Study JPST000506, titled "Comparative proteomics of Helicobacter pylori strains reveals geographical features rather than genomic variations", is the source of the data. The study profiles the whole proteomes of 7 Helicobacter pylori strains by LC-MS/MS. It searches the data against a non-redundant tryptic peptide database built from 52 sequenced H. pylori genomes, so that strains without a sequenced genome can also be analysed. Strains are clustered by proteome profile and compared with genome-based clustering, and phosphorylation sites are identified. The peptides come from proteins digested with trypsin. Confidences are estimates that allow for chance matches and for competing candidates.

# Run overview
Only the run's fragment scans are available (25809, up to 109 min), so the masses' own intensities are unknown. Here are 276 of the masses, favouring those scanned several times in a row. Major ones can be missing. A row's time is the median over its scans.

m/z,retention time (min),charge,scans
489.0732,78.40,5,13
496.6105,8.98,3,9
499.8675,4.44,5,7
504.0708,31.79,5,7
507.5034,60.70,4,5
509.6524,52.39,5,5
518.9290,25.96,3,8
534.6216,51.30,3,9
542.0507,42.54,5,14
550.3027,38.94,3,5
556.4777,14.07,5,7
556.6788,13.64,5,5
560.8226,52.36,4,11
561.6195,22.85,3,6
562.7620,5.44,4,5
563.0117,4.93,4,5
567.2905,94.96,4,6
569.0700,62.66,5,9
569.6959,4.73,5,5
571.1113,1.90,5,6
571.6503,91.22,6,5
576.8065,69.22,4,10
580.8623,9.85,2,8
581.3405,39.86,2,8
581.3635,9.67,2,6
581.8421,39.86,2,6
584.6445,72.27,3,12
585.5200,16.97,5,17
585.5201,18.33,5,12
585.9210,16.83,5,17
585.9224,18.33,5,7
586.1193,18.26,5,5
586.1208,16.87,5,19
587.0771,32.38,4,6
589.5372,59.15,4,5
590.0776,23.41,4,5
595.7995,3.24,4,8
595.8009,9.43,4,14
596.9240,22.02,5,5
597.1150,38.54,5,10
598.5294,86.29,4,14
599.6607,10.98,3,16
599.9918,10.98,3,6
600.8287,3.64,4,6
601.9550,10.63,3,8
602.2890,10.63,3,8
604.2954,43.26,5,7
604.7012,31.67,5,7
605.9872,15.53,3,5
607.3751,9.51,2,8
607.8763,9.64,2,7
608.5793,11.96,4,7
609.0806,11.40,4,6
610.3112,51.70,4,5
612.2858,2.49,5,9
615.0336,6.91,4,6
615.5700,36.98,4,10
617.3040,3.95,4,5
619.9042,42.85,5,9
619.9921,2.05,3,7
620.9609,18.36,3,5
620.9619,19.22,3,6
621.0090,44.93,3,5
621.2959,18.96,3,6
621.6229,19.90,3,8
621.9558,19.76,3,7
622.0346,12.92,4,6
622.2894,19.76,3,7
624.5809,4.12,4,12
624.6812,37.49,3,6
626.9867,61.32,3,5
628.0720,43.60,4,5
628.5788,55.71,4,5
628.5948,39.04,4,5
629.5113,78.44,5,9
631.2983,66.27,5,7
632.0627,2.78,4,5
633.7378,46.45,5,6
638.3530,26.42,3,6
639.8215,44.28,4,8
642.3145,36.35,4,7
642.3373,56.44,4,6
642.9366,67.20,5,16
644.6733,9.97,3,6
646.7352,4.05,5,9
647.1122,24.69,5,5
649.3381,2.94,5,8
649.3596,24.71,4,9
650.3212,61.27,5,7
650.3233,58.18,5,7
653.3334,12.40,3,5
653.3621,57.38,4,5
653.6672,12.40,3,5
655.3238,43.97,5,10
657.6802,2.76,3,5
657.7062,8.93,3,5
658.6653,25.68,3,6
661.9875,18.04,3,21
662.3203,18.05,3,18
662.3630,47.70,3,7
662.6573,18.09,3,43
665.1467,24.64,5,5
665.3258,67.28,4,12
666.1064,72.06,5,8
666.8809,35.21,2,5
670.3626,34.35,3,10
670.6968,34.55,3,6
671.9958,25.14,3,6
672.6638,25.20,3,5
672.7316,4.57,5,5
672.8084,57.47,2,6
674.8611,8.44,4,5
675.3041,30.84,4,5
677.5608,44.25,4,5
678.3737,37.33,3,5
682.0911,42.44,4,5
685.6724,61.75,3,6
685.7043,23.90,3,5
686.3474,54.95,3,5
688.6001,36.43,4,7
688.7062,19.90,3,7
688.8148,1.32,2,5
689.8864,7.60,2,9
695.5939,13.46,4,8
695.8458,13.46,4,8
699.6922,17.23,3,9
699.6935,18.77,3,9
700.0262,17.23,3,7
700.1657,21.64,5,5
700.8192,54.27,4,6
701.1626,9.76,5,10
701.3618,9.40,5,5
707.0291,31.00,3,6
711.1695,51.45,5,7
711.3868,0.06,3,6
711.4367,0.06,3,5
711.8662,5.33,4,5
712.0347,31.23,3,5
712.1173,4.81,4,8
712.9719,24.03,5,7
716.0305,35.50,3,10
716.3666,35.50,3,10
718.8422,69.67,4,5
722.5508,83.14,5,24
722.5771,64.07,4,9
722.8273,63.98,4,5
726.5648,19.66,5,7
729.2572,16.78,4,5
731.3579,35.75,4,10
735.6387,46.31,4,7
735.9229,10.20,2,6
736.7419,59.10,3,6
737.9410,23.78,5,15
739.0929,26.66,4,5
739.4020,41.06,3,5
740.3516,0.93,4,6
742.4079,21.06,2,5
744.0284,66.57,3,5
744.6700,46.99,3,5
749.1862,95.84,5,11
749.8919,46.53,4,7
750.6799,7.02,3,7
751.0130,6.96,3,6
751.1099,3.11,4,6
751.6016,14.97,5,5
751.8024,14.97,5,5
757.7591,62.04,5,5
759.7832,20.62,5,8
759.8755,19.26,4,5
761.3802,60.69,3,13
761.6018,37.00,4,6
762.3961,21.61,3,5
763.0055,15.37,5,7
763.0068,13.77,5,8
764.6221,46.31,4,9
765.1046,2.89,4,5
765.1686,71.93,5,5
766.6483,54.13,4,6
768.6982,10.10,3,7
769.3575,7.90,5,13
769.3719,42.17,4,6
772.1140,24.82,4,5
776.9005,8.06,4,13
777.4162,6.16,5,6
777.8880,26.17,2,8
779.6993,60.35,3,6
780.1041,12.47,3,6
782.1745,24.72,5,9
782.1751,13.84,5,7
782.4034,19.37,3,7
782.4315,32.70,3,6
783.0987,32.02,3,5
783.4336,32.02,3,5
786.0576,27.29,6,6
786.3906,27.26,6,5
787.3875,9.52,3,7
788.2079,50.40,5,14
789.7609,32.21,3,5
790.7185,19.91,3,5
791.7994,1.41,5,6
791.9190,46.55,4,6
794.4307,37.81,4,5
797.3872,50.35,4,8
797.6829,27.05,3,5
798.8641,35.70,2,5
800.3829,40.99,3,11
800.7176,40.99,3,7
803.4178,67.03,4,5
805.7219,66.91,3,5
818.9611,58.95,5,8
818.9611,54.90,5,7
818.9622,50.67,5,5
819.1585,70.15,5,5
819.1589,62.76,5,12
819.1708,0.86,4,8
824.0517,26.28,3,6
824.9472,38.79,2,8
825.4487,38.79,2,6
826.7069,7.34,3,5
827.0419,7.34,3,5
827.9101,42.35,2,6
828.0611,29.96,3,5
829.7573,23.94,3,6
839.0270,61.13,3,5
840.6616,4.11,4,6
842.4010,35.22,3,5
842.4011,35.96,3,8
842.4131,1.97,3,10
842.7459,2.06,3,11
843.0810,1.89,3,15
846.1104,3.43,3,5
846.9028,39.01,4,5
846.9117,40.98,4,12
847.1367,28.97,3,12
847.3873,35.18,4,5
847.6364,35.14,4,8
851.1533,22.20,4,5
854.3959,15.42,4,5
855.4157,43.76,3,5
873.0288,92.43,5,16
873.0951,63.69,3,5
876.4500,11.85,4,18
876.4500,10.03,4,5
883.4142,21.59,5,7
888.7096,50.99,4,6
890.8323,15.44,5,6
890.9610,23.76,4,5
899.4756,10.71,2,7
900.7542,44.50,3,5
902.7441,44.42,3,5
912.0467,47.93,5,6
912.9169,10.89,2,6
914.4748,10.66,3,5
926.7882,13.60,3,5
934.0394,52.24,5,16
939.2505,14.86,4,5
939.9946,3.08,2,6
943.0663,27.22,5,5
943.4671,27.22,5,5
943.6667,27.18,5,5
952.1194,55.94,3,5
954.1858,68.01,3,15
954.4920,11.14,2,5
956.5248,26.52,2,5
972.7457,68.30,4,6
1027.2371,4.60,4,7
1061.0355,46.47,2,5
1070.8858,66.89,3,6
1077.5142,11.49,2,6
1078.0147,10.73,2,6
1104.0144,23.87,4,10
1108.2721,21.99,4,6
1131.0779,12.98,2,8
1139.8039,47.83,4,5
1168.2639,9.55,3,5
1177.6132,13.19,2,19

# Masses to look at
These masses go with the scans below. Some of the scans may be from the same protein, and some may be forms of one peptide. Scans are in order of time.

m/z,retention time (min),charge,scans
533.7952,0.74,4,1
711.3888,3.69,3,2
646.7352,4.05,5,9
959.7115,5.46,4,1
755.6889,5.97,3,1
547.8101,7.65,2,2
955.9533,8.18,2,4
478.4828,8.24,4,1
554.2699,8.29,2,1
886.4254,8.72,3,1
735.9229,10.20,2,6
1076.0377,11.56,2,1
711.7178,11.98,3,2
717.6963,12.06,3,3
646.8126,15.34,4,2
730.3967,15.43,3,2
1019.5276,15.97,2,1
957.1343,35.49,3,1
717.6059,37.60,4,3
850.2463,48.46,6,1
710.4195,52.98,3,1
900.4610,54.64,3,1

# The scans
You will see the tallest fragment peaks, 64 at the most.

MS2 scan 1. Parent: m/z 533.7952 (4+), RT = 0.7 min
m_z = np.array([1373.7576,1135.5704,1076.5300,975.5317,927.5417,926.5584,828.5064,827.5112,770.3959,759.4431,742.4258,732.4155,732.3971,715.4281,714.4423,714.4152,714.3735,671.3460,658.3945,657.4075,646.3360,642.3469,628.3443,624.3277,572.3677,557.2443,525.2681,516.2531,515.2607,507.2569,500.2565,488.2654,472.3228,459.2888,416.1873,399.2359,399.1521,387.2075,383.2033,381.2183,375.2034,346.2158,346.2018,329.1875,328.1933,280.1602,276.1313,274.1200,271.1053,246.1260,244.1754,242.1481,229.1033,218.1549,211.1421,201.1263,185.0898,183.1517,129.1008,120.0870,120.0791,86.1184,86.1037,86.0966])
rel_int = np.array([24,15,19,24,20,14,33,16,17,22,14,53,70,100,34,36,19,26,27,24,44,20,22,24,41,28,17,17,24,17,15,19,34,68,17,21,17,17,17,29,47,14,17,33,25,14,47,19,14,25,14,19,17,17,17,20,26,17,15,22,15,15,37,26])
Peak identities: 346.2018 -> y3 | 459.2888 -> y4 | 572.3677 -> y5 | 732.4155 -> y6 | 975.5317 -> y9 | 488.2654 -> y9(2+) | 1373.7576 -> y13 | 276.1313 -> b2 | 375.2034 -> b3 | 759.4431 -> b7 | 129.1008 -> y1-H2O | 201.1263 -> y2-NH3 | 329.1875 -> y3-NH3 | 628.3443 -> b6-H2O | 742.4258 -> b7-NH3 | 387.2075 -> internal C[Carbamidomethyl]LL | 515.2607 -> internal C[Carbamidomethyl]LLQ | 86.0966 -> L/I immonium | 120.0791 -> F immonium
Leading candidate: FQVISALPSLTGSVC[Carbamidomethyl]LLQAK - 0.90

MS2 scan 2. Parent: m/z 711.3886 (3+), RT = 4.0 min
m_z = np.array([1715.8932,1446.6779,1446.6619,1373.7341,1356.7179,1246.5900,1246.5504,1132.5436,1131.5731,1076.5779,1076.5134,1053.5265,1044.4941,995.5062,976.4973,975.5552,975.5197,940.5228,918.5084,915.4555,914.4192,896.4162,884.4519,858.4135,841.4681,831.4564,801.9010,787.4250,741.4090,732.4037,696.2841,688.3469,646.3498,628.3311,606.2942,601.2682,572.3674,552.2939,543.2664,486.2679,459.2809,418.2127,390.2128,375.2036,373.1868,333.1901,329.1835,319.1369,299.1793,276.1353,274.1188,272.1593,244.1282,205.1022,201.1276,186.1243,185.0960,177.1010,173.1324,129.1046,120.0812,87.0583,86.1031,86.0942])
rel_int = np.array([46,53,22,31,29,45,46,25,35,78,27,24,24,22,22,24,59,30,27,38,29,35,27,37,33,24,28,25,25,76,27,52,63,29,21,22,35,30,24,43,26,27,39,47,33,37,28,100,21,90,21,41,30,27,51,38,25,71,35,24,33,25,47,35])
The same neutral mass as scan 1, at another charge, but 3 min later. The peaks in common include that scan's b2, b3, y5, y6, y9 and y13.
Peak identities: 572.3674 -> y5 | 732.4037 -> y6 | 918.5084 -> y8 | 975.5197 -> y9 | 1076.5779 -> y10 | 1373.7341 -> y13 | 276.1353 -> b2 | 375.2036 -> b3 | 646.3498 -> b6 | 329.1835 -> y3-NH3 | 1356.7179 -> y13-NH3 | 244.1282 -> internal GSV | 272.1593 -> internal ISA | 373.1868 -> internal VC[Carbamidomethyl]L | 86.0942 -> L/I immonium | 120.0812 -> F immonium
Leading candidate: FQVISALPSLTGSVC[Carbamidomethyl]LLQAK - 0.90

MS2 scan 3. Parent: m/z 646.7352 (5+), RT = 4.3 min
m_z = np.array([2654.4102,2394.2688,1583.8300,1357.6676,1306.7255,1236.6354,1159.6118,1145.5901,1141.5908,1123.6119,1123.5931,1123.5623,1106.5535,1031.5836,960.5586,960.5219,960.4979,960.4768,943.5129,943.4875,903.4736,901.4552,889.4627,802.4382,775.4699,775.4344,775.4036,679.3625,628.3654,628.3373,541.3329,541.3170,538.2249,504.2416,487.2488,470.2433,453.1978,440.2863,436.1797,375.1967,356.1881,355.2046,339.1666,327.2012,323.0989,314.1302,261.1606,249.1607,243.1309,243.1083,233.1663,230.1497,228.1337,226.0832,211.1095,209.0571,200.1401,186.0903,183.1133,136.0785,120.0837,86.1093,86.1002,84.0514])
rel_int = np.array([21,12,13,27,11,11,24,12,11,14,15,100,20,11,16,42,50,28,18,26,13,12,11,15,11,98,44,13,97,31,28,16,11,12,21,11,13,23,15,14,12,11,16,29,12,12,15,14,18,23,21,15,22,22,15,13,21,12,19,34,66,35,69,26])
Peak identities: no ion series assigned
Leading candidate: no confident match

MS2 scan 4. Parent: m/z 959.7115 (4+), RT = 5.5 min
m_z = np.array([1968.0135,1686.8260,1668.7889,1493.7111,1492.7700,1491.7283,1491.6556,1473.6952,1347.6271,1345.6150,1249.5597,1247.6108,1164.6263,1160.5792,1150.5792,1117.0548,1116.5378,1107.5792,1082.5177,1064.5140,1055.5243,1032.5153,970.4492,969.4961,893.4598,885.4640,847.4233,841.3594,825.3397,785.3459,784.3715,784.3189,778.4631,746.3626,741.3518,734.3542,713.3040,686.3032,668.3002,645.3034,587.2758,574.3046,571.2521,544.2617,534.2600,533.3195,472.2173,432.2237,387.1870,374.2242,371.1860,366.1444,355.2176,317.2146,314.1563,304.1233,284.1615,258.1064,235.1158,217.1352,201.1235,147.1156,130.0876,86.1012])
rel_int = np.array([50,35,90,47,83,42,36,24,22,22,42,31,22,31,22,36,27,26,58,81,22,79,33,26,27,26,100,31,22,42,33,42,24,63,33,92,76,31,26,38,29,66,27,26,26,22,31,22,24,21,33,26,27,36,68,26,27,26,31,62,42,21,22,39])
Peak identities: 147.1156 -> y1 | 317.2146 -> y3 | 734.3542 -> y7 | 847.4233 -> y8 | 1032.5153 -> y10 | 1160.5792 -> y11 | 1247.6108 -> y12 | 1491.7283 -> y14 | 746.3626 -> y14(2+) | 713.3040 -> b5 | 841.3594 -> b7 | 1082.5177 -> b9 | 1686.8260 -> b15 | 893.4598 -> b16(2+) | 1116.5378 -> b20(2+) | 130.0876 -> y1-NH3 | 1473.6952 -> y14-H2O | 1064.5140 -> b9-H2O | 1668.7889 -> b15-H2O | 1968.0135 -> b18-H2O | 314.1563 -> a2 | 201.1235 -> internal IS | 258.1064 -> internal EQ | 284.1615 -> internal PSV | 645.3034 -> internal PFSQGQ
Leading candidate: H[Carbamidomethyl]FNEQAGKLPSVSFSVISMDLPFSQGQIC[Carbamidomethyl]GAEGIK - 0.20 or [Carbamidomethyl]-HFNEQAGKLPSVSFSVISMDLPFSQGQIC[Carbamidomethyl]GAEGIK - 0.10

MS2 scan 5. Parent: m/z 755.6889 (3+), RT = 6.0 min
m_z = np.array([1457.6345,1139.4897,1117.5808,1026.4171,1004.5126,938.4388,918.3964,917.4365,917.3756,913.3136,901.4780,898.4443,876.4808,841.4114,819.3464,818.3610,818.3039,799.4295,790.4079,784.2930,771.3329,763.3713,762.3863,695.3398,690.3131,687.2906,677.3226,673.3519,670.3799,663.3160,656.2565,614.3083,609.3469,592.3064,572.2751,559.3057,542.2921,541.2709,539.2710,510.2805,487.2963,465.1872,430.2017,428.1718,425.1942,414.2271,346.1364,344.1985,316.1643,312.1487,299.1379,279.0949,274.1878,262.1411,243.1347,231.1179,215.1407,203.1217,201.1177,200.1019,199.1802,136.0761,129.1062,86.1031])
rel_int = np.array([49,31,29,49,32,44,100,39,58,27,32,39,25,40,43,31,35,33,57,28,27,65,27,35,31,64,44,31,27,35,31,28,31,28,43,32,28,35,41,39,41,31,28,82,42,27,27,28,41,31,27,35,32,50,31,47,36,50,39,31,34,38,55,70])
Peak identities: 262.1411 -> y2 | 425.1942 -> y3 | 572.2751 -> y4 | 687.2906 -> y5 | 1457.6345 -> y12 | 231.1179 -> b2 | 344.1985 -> b3 | 695.3398 -> b6 | 677.3226 -> b6-H2O | 790.4079 -> b7-H2O | 203.1217 -> a2 | 136.0761 -> Y immonium
Leading candidate: VMLTYSLPSNEIVMDFYDK - 0.90

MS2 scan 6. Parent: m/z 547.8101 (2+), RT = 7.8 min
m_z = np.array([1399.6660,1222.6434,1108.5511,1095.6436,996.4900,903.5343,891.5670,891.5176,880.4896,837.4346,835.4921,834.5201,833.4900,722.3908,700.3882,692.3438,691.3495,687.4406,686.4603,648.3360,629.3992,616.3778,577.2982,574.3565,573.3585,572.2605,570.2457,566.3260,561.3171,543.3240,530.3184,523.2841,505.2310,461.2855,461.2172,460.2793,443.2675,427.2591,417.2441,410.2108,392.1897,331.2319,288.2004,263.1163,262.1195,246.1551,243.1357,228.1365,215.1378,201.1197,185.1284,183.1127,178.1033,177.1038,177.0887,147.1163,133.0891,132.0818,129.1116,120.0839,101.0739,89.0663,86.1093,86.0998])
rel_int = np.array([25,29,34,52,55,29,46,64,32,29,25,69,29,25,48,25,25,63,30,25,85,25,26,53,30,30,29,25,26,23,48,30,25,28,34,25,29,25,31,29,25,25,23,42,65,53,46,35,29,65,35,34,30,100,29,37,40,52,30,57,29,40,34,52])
Peak identities: no ion series assigned
Leading candidate: none found

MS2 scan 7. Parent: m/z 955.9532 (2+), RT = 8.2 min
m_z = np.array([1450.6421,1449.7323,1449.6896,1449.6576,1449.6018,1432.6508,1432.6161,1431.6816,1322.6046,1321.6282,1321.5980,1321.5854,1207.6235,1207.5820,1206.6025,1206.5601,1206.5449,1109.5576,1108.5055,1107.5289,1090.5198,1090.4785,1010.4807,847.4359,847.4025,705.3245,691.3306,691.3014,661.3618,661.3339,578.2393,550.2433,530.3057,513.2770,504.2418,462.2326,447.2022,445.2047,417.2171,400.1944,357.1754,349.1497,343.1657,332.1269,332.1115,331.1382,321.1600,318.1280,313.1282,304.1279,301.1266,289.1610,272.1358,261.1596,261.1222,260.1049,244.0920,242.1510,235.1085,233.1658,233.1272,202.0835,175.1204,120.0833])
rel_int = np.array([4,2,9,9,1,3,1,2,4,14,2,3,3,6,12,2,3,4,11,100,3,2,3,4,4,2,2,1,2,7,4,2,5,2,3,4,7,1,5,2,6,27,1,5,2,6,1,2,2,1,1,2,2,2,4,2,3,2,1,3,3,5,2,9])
Peak identities: 175.1204 -> y1 | 289.1610 -> y2 | 417.2171 -> y3 | 530.3057 -> y4 | 661.3339 -> y5 | 847.4359 -> y6 | 1010.4807 -> y7 | 1107.5289 -> y8 | 1206.6025 -> y9 | 1321.6282 -> y10 | 1449.6896 -> y11 | 202.0835 -> b2 | 349.1497 -> b3 | 462.2326 -> b4 | 705.3245 -> b6 | 272.1358 -> y2-NH3 | 400.1944 -> y3-NH3 | 513.2770 -> y4-NH3 | 1090.5198 -> y8-NH3 | 1431.6816 -> y11-H2O | 1432.6508 -> y11-NH3 | 331.1382 -> b3-H2O | 332.1269 -> b3-NH3 | 445.2047 -> b4-NH3 | 321.1600 -> a3 | 233.1272 -> internal PY-CO | 233.1658 -> internal FL-CO | 235.1085 -> internal SF | 242.1510 -> internal LQ | 244.0920 -> internal QD | 261.1222 -> internal PY | 261.1596 -> internal FL | 318.1280 -> internal WM | 357.1754 -> internal LQD | 447.2022 -> internal PYW | 504.2418 -> internal FLQD | 578.2393 -> internal PYWM | 120.0833 -> F immonium
Leading candidate: NSFLQDVPYWMLQNR - 0.99

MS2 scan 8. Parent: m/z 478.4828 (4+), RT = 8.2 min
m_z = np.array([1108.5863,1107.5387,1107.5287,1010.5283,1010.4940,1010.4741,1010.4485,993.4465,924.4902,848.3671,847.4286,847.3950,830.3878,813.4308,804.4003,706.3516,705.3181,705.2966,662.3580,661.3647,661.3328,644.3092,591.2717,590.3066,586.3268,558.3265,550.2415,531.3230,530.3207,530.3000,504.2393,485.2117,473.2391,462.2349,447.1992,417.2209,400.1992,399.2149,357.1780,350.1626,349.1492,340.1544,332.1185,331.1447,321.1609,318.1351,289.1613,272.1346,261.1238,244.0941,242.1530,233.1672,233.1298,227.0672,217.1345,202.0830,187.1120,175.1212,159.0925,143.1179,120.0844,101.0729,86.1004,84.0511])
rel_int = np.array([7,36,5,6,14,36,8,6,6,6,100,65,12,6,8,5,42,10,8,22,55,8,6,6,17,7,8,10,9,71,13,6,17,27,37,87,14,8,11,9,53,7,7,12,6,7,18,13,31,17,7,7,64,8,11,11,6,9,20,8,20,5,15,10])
Same neutral mass as scan 7, at another charge and at about the same time. Shared peaks include scan 7's y1, y2, y3, y4, y5, y6, y7 and y8.
Peak identities: 175.1212 -> y1 | 289.1613 -> y2 | 417.2209 -> y3 | 530.3000 -> y4 | 661.3328 -> y5 | 847.4286 -> y6 | 1010.4940 -> y7 | 1107.5387 -> y8 | 202.0830 -> b2 | 349.1492 -> b3 | 462.2349 -> b4 | 705.3181 -> b6 | 804.4003 -> b7 | 272.1346 -> y2-NH3 | 400.1992 -> y3-NH3 | 644.3092 -> y5-NH3 | 830.3878 -> y6-NH3 | 993.4465 -> y7-NH3 | 331.1447 -> b3-H2O | 332.1185 -> b3-NH3 | 321.1609 -> a3 | 233.1298 -> internal PY-CO | 244.0941 -> internal QD | 261.1238 -> internal PY | 357.1780 -> internal LQD | 447.1992 -> internal PYW | 159.0925 -> W immonium
Leading candidate: NSFLQDVPYWMLQNR - 0.99

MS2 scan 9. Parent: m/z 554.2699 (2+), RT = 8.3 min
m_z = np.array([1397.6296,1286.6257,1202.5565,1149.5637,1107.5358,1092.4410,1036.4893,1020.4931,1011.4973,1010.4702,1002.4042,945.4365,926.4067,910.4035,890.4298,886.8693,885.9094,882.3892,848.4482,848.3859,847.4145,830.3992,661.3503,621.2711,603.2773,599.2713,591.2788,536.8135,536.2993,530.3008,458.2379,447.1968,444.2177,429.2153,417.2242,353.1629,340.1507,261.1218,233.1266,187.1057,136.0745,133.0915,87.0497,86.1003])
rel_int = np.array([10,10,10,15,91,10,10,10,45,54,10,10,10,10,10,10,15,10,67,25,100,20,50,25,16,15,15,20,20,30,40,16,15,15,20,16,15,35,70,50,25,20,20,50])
Against scan 7, this peptide measures about 803.37 Da lighter. The peaks in common include scan 7's y3, y4 and y7.
Peak identities: 417.2242 -> y3 | 530.3008 -> y4 | 661.3503 -> y5 | 847.4145 -> y6 | 1010.4702 -> y7 | 261.1218 -> b2 | 447.1968 -> b3 | 830.3992 -> y6-NH3 | 233.1266 -> a2 | 1107.5358 -> precursor | 136.0745 -> Y immonium
Leading candidate: PYWMLQNR - 0.99

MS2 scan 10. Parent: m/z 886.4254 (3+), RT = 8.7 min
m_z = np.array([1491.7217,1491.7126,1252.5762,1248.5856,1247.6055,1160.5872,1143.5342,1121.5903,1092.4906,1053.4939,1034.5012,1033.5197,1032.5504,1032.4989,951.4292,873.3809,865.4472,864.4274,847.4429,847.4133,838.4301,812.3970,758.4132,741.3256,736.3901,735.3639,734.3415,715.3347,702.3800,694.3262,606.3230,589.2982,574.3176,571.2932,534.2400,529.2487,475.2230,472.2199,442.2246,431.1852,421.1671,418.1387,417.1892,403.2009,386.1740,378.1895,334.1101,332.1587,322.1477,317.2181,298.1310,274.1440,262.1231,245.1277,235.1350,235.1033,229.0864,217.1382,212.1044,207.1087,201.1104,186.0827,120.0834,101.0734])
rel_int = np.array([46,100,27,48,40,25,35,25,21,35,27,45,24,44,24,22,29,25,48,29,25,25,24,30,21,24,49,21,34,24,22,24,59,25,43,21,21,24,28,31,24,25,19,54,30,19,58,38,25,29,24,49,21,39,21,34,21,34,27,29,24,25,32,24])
Peak identities: 317.2181 -> y3 | 574.3176 -> y6 | 734.3415 -> y7 | 847.4429 -> y8 | 1032.4989 -> y10 | 1160.5872 -> y11 | 1247.6055 -> y12 | 1491.7217 -> y14 | 274.1440 -> b3 | 1053.4939 -> b10 | 1143.5342 -> y11-NH3 | 403.2009 -> b4-H2O | 589.2982 -> b6-H2O | 702.3800 -> b7-H2O | 332.1587 -> internal PFS | 418.1387 -> internal C[Carbamidomethyl]GAE | 120.0834 -> F immonium
Leading candidate: SVSFSVISMDLPFSQGQIC[Carbamidomethyl]GAEGIK - 0.90

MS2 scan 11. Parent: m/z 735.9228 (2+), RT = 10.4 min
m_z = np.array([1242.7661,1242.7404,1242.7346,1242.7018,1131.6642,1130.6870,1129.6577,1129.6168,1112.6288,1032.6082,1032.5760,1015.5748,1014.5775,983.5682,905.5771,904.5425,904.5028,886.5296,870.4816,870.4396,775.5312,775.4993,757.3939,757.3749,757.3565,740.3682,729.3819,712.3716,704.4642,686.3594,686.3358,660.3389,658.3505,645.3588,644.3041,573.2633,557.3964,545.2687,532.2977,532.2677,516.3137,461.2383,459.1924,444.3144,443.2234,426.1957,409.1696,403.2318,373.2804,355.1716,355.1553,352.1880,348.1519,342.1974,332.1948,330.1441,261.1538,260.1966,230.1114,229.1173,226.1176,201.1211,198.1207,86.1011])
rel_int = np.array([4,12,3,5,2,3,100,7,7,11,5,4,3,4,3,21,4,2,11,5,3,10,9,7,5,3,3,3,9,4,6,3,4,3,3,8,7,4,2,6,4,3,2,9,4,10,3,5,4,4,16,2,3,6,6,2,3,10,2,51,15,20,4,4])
Peak identities: 260.1966 -> y2 | 373.2804 -> y3 | 444.3144 -> y4 | 557.3964 -> y5 | 704.4642 -> y6 | 775.4993 -> y7 | 904.5425 -> y8 | 1032.6082 -> y9 | 1129.6577 -> y10 | 1242.7404 -> y11 | 229.1173 -> b2 | 342.1974 -> b3 | 886.5296 -> y8-H2O | 1014.5775 -> y9-H2O | 1015.5748 -> y9-NH3 | 1112.6288 -> y10-NH3 | 201.1211 -> a2 | 198.1207 -> internal PQ-CO | 226.1176 -> internal PQ | 330.1441 -> internal EAF-H2O | 332.1948 -> internal AFL | 348.1519 -> internal EAF | 403.2318 -> internal AFLA | 426.1957 -> internal PQEA | 461.2383 -> internal EAFL | 573.2633 -> internal PQEAF
Leading candidate: VELPQEAFLAILK - 0.99

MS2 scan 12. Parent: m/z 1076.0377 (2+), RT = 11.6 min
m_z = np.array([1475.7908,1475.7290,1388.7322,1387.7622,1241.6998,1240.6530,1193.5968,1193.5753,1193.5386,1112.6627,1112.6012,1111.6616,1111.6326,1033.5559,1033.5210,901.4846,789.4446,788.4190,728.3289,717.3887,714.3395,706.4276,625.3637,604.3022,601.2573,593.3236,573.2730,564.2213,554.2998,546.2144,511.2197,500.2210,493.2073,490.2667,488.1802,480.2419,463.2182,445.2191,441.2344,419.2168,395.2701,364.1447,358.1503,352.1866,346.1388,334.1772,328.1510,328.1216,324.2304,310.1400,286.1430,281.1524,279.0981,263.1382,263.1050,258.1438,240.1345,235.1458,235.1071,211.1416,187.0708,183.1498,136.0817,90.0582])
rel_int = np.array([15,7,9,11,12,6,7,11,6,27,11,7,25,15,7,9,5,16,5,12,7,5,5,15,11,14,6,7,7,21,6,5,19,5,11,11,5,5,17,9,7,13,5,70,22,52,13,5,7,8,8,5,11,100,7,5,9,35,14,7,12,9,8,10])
Peak identities: 419.2168 -> y4 | 490.2667 -> y5 | 604.3022 -> y6 | 717.3887 -> y7 | 788.4190 -> y8 | 1111.6326 -> y11 | 1387.7622 -> y13 | 187.0708 -> b2 | 286.1430 -> b3 | 564.2213 -> b5 | 546.2144 -> b5-H2O | 258.1438 -> a3
Leading candidate: EGVYDLSFEPILALNANASK - 0.99

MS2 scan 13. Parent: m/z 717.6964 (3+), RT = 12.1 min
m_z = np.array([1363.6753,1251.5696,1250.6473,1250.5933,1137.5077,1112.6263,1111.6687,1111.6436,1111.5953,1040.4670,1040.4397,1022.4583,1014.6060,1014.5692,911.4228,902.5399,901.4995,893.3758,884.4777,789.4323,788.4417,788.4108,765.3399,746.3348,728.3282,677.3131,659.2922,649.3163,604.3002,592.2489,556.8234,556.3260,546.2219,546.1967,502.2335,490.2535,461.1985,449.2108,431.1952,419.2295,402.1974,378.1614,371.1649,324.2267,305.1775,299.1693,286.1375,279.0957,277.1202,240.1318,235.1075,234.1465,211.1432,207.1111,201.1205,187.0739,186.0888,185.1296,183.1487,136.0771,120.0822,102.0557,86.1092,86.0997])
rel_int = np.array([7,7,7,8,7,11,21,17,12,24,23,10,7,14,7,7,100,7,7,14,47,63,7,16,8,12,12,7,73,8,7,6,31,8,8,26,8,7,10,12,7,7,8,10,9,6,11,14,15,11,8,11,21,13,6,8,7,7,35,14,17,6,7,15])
Same neutral mass as scan 12, in a different charge state. The peaks in common include scan 12's b2, b3, y6, y8 and y11.
Peak identities: 234.1465 -> y2 | 305.1775 -> y3 | 419.2295 -> y4 | 490.2535 -> y5 | 604.3002 -> y6 | 788.4108 -> y8 | 901.4995 -> y9 | 1014.6060 -> y10 | 1111.6436 -> y11 | 556.3260 -> y11(2+) | 187.0739 -> b2 | 286.1375 -> b3 | 449.2108 -> b4 | 677.3131 -> b6 | 911.4228 -> b8 | 1040.4670 -> b9 | 1137.5077 -> b10 | 1250.5933 -> b11 | 1363.6753 -> b12 | 402.1974 -> y4-NH3 | 884.4777 -> y9-NH3 | 431.1952 -> b4-H2O | 546.2219 -> b5-H2O | 659.2922 -> b6-H2O | 746.3348 -> b7-H2O | 1022.4583 -> b9-H2O | 102.0557 -> a1 | 649.3163 -> a6 | 183.1487 -> internal PI-CO | 185.1296 -> internal LA | 186.0888 -> internal NA | 207.1111 -> internal SF-CO | 211.1432 -> internal PI | 235.1075 -> internal SF | 277.1202 -> internal FE | 279.0957 -> internal YD | 299.1693 -> internal ALN | 324.2267 -> internal PIL | 371.1649 -> internal NANA | 461.1985 -> internal SFEP | 120.0822 -> F immonium | 136.0771 -> Y immonium | 556.8234 -> y11(2+) iso1
Leading candidate: EGVYDLSFEPILALNANASK - 0.99

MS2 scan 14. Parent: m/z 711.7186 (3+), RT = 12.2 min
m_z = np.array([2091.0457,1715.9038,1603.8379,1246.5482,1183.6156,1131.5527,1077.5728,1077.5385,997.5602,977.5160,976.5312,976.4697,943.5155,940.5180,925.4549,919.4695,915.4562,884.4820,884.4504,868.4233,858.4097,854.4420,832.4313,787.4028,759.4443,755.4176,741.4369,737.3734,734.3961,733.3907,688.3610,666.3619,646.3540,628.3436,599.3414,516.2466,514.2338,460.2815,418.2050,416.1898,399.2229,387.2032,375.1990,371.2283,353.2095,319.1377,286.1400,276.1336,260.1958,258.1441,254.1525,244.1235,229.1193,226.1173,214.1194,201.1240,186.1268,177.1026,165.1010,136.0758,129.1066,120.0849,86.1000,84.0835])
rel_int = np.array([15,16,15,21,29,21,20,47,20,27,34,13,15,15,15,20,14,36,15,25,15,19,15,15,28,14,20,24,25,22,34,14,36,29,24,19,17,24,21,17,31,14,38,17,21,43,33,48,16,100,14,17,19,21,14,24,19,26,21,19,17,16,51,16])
Peak identities: no ion series assigned
Leading candidate: not identified

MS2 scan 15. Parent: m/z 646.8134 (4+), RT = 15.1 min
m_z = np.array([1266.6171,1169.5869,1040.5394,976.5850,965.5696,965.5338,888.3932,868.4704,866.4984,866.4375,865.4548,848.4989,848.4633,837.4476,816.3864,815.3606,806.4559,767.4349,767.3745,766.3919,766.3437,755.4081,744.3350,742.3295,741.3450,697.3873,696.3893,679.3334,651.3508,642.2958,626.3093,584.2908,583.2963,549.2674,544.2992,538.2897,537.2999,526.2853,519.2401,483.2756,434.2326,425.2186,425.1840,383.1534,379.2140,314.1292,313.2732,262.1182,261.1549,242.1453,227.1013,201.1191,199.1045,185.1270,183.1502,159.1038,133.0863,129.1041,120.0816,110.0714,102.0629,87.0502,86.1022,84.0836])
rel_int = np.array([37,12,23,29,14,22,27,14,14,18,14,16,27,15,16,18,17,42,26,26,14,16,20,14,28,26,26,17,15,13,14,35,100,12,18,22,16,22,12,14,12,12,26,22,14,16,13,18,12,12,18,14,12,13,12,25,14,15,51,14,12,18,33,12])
Peak identities: 379.2140 -> y3 | 526.2853 -> y4 | 583.2963 -> y5 | 696.3893 -> y6 | 767.4349 -> y7 | 866.4984 -> y8 | 1040.5394 -> y10 | 1169.5869 -> y11 | 242.1453 -> b2 | 744.3350 -> b6 | 815.3606 -> b7 | 262.1182 -> internal GFG | 120.0816 -> F immonium
Leading candidate: LQLNDC[Carbamidomethyl]ALNFEPESSVALGFGFR - 0.99

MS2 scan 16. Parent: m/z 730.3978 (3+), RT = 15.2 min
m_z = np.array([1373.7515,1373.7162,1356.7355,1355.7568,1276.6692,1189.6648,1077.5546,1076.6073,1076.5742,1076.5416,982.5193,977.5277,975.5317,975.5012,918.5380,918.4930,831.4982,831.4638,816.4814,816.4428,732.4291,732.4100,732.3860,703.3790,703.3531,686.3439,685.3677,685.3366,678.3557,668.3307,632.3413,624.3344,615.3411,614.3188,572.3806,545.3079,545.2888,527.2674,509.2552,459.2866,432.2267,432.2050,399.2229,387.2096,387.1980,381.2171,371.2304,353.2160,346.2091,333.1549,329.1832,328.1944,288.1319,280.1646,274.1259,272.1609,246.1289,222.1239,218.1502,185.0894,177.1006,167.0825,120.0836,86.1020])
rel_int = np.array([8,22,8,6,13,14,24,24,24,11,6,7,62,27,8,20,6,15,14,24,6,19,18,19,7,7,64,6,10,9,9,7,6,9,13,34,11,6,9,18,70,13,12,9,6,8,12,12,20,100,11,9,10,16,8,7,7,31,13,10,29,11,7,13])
Relative to scan 1, the neutral mass is about 57.02 Da heavier. The peaks in common include that scan's y3, y4, y5, y6, y9 and y13. Shifted by that mass: scan 1's b2 to 333.1549, b3 to 432.2267.
Peak identities: 218.1502 -> y2 | 346.2091 -> y3 | 459.2866 -> y4 | 572.3806 -> y5 | 732.4100 -> y6 | 831.4638 -> y7 | 975.5317 -> y9 | 1076.5742 -> y10 | 1189.6648 -> y11 | 1373.7515 -> y13 | 333.1549 -> b2 | 432.2267 -> b3 | 545.3079 -> b4 | 632.3413 -> b5 | 703.3790 -> b6 | 329.1832 -> y3-NH3 | 1355.7568 -> y13-H2O | 1356.7355 -> y13-NH3 | 685.3677 -> b6-H2O | 686.3439 -> b6-NH3 | 177.1006 -> a1 | 272.1609 -> internal ISA | 371.2304 -> internal VISA | 387.2096 -> internal C[Carbamidomethyl]LL | 399.2229 -> internal PSLT | 120.0836 -> F immonium
Leading candidate: [Carbamidomethyl]-FQVISALPSLTGSVC[Carbamidomethyl]LLQAK - 0.75

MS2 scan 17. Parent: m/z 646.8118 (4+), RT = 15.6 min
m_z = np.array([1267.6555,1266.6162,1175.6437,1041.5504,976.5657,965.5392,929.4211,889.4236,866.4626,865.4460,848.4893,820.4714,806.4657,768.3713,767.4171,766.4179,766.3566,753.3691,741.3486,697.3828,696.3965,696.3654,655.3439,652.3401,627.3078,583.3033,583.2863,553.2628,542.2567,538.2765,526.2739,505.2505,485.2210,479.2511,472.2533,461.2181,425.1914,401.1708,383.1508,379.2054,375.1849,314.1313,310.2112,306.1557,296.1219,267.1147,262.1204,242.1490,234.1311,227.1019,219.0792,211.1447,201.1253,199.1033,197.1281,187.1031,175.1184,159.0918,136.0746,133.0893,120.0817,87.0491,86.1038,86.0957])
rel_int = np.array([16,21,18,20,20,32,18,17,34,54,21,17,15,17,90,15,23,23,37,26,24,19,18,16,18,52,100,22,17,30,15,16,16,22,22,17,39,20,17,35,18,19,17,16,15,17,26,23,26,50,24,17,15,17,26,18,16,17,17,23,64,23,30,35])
Same precursor as scan 15. Recurring here: scan 15's b2, y3, y4, y5 and y7.
Peak identities: 175.1184 -> y1 | 379.2054 -> y3 | 526.2739 -> y4 | 583.3033 -> y5 | 767.4171 -> y7 | 242.1490 -> b2 | 296.1219 -> internal PES-H2O | 314.1313 -> internal PES | 86.0957 -> L/I immonium | 120.0817 -> F immonium
Leading candidate: LQLNDC[Carbamidomethyl]ALNFEPESSVALGFGFR - 0.90

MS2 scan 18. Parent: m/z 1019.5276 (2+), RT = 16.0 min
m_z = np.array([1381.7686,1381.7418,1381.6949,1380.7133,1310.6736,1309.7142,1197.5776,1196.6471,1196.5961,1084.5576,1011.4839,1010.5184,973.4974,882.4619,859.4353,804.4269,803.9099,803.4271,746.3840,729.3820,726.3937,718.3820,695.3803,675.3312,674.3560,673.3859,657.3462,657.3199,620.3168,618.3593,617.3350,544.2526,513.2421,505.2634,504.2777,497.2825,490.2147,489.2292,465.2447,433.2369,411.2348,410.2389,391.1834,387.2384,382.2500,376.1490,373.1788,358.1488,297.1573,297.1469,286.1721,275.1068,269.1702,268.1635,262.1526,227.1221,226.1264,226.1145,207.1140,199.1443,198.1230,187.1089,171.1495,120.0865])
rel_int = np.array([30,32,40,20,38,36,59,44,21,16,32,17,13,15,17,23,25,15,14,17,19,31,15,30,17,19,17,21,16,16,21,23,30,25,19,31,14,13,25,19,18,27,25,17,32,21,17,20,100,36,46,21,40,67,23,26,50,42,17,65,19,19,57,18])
Peak identities: 391.1834 -> y3 | 1010.5184 -> y8 | 1196.5961 -> y10 | 1309.7142 -> y11 | 1380.7133 -> y12 | 803.4271 -> y14(2+) | 199.1443 -> b2 | 286.1721 -> b3 | 433.2369 -> b4 | 729.3820 -> b7 | 373.1788 -> y3-H2O | 746.3840 -> y13-NH3(2+) | 268.1635 -> b3-H2O | 171.1495 -> a2 | 297.1573 -> internal PQA | 410.2389 -> internal PQAL
Leading candidate: VVSFPQALSVEYTLLEDK - 0.90

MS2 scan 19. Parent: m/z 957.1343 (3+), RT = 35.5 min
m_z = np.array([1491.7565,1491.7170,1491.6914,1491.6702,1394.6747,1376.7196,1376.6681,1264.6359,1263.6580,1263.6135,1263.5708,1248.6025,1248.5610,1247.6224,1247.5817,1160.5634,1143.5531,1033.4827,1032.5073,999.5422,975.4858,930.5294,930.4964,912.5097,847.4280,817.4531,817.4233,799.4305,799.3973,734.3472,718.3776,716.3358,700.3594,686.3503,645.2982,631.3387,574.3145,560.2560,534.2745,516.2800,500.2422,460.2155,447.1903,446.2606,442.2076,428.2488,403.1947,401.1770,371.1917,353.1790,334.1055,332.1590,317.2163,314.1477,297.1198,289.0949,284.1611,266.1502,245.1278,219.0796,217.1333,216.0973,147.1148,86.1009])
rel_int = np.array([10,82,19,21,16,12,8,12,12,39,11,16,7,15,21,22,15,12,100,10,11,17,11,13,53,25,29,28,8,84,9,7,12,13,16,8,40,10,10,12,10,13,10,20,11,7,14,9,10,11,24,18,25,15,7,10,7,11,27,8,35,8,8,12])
Peak identities: 147.1148 -> y1 | 317.2163 -> y3 | 446.2606 -> y4 | 574.3145 -> y6 | 734.3472 -> y7 | 847.4280 -> y8 | 975.4858 -> y9 | 1032.5073 -> y10 | 1160.5634 -> y11 | 1394.6747 -> y13 | 1491.7170 -> y14 | 631.3387 -> b6 | 718.3776 -> b7 | 817.4531 -> b8 | 428.2488 -> y4-H2O | 716.3358 -> y7-H2O | 1143.5531 -> y11-NH3 | 1376.6681 -> y13-H2O | 700.3594 -> b7-H2O | 799.4305 -> b8-H2O | 1247.5817 -> b12-H2O | 216.0973 -> internal SQ | 217.1333 -> internal PF-CO | 245.1278 -> internal PF | 266.1502 -> internal PSV-H2O | 284.1611 -> internal PSV | 289.0949 -> internal C[Carbamidomethyl]GA | 314.1477 -> internal PFS-H2O | 332.1590 -> internal PFS | 371.1917 -> internal PSVS | 401.1770 -> internal SQGQ | 460.2155 -> internal PFSQ | 645.2982 -> internal PFSQGQ
Leading candidate: LPSVSFSVVSM[Oxidation]DLPFSQGQIC[Carbamidomethyl]GAEGIK - 0.99

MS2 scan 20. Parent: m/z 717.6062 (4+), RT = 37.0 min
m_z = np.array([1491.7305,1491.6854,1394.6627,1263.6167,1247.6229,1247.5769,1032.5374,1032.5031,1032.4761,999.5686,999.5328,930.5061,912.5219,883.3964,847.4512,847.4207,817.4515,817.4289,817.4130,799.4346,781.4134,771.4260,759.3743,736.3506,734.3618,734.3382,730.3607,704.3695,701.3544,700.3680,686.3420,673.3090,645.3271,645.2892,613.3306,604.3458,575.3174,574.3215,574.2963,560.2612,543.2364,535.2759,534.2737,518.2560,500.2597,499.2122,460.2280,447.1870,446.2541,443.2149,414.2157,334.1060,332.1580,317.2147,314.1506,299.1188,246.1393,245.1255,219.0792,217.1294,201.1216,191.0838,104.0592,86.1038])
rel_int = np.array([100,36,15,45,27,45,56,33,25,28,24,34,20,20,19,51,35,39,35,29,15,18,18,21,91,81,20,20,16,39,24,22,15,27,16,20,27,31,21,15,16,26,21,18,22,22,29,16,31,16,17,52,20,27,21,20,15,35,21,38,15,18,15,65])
Relative to scan 10, the neutral mass is about 210.14 Da heavier. Shared peaks include that scan's y3, y6, y10, y12 and y14. Moved by the same mass: scan 10's b10 to 1263.6167 (b12 here).
Peak identities: 317.2147 -> y3 | 446.2541 -> y4 | 574.3215 -> y6 | 734.3618 -> y7 | 847.4207 -> y8 | 1032.5031 -> y10 | 1247.6229 -> y12 | 1394.6627 -> y13 | 1491.7305 -> y14 | 817.4515 -> b8 | 930.5061 -> b9 | 1263.6167 -> b12 | 500.2597 -> y5-NH3 | 613.3306 -> b6-H2O | 700.3680 -> b7-H2O | 799.4346 -> b8-H2O | 912.5219 -> b9-H2O | 999.5686 -> b10-H2O | 332.1580 -> internal PFS | 334.1060 -> internal SMD | 447.1870 -> internal ISMD | 518.2560 -> internal PSVSF
Leading candidate: LPSVSFSVISMDLPFSQGQIC[Carbamidomethyl]GAEGIK - 0.90

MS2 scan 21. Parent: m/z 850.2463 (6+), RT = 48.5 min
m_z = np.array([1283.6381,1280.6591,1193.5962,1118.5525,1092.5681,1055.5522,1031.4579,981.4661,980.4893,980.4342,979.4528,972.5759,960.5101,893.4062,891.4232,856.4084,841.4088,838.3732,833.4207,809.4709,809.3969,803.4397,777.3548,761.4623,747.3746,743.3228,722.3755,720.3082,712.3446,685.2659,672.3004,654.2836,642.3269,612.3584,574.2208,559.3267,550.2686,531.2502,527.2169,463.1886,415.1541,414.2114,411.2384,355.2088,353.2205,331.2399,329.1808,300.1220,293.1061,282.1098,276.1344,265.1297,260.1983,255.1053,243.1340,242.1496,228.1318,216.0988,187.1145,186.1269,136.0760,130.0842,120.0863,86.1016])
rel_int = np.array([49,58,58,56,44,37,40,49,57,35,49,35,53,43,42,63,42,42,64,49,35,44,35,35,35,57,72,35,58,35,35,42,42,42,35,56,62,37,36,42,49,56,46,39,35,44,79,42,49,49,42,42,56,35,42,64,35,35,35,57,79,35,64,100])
Peak identities: no ion series assigned
Leading candidate: unassigned

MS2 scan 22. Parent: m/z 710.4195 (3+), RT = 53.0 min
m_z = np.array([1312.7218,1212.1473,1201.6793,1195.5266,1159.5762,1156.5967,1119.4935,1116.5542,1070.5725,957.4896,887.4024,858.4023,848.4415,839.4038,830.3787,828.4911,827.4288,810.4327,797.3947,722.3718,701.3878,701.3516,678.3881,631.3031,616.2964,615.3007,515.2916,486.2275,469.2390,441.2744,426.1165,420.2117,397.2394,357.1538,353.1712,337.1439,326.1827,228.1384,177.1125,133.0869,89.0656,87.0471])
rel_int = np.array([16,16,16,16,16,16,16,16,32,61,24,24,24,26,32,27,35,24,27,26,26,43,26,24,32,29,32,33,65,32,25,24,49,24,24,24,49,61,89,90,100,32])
Peak identities: no ion series assigned
Leading candidate: no confident match

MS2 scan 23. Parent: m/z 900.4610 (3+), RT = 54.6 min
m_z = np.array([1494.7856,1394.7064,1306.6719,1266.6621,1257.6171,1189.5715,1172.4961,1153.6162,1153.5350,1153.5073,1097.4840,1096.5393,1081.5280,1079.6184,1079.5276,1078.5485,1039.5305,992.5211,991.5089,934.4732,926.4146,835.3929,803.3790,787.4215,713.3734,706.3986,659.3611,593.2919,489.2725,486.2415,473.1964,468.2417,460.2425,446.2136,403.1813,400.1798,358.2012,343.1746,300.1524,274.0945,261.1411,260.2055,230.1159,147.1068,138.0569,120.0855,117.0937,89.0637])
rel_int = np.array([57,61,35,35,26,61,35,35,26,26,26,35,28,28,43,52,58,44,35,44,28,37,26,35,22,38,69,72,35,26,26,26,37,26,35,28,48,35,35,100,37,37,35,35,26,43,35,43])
Peak identities: 489.2725 -> y4 | 659.3611 -> y6 | 787.4215 -> y7 | 934.4732 -> y8 | 991.5089 -> y9 | 1078.5485 -> y10 | 926.4146 -> b8 | 1039.5305 -> b9 | 1394.7064 -> b12 | 358.2012 -> y3-NH3 | 1189.5715 -> y11-NH3 | 400.1798 -> internal GIND
Leading candidate: ADFLLDNHLLLEVQSGFQGINDIK - 0.90

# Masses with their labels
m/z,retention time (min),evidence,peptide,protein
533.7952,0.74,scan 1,FQVISALPSLTGSVC[Carbamidomethyl]LLQAK,tpx
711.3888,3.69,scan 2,FQVISALPSLTGSVC[Carbamidomethyl]LLQAK,tpx
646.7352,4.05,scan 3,unassigned,-
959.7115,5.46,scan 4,H[Carbamidomethyl]FNEQAGKLPSVSFSVISMDLPFSQGQIC[Carbamidomethyl]GAEGIK (only a guess),"tpx, if the peptide is right"
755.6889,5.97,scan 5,VMLTYSLPSNEIVMDFYDK,lepA
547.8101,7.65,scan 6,unassigned,-
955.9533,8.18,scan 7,NSFLQDVPYWMLQNR,Tumor necrosis factor alpha-inducing protein (A0A7K1P0X1)
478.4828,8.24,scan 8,NSFLQDVPYWMLQNR,Tumor necrosis factor alpha-inducing protein (A0A7K1P0X1)
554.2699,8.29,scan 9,PYWMLQNR,Tumor necrosis factor alpha-inducing protein (A0A7K1P0X1)
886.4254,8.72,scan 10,SVSFSVISMDLPFSQGQIC[Carbamidomethyl]GAEGIK,tpx
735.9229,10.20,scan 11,VELPQEAFLAILK,lepA
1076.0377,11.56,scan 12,EGVYDLSFEPILALNANASK,HP_1037
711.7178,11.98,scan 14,unassigned,-
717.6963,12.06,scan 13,EGVYDLSFEPILALNANASK,HP_1037
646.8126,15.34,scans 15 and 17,LQLNDC[Carbamidomethyl]ALNFEPESSVALGFGFR,lepA
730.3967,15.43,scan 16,[Carbamidomethyl]-FQVISALPSLTGSVC[Carbamidomethyl]LLQAK (uncertain),"tpx, if the peptide is right"
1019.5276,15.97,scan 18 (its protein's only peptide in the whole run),VVSFPQALSVEYTLLEDK,KH domain-containing protein (A0ABD6HJ67) (rests on one peptide)
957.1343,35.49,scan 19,LPSVSFSVVSM[Oxidation]DLPFSQGQIC[Carbamidomethyl]GAEGIK,a variant or close relative of tpx
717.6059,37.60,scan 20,LPSVSFSVISMDLPFSQGQIC[Carbamidomethyl]GAEGIK,tpx
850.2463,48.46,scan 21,unassigned,-
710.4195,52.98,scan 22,unassigned,-
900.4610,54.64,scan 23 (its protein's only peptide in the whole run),ADFLLDNHLLLEVQSGFQGINDIK,Non-functional type II restriction endonuclease (A0A377RKB2) (rests on one peptide)

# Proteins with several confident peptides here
- Scans 1, 2, 10, 19 and 20: 4 peptides of Thiol peroxidase (tpx, A0A1Q2P2V8) or of its close relatives. Scans 4 and 16 may belong here too.
- Scans 5, 11, 15 and 17: 3 peptides of Elongation factor 4 (lepA, O25122). These scans cover residues 323-345, 446-464 and 588-600 of its 602 residues.
- Scans 7, 8 and 9: 2 peptides of Tumor necrosis factor alpha-inducing protein (F7218_05740, A0A7K1P0X1). These scans cover residues 34-48 of its 192 residues.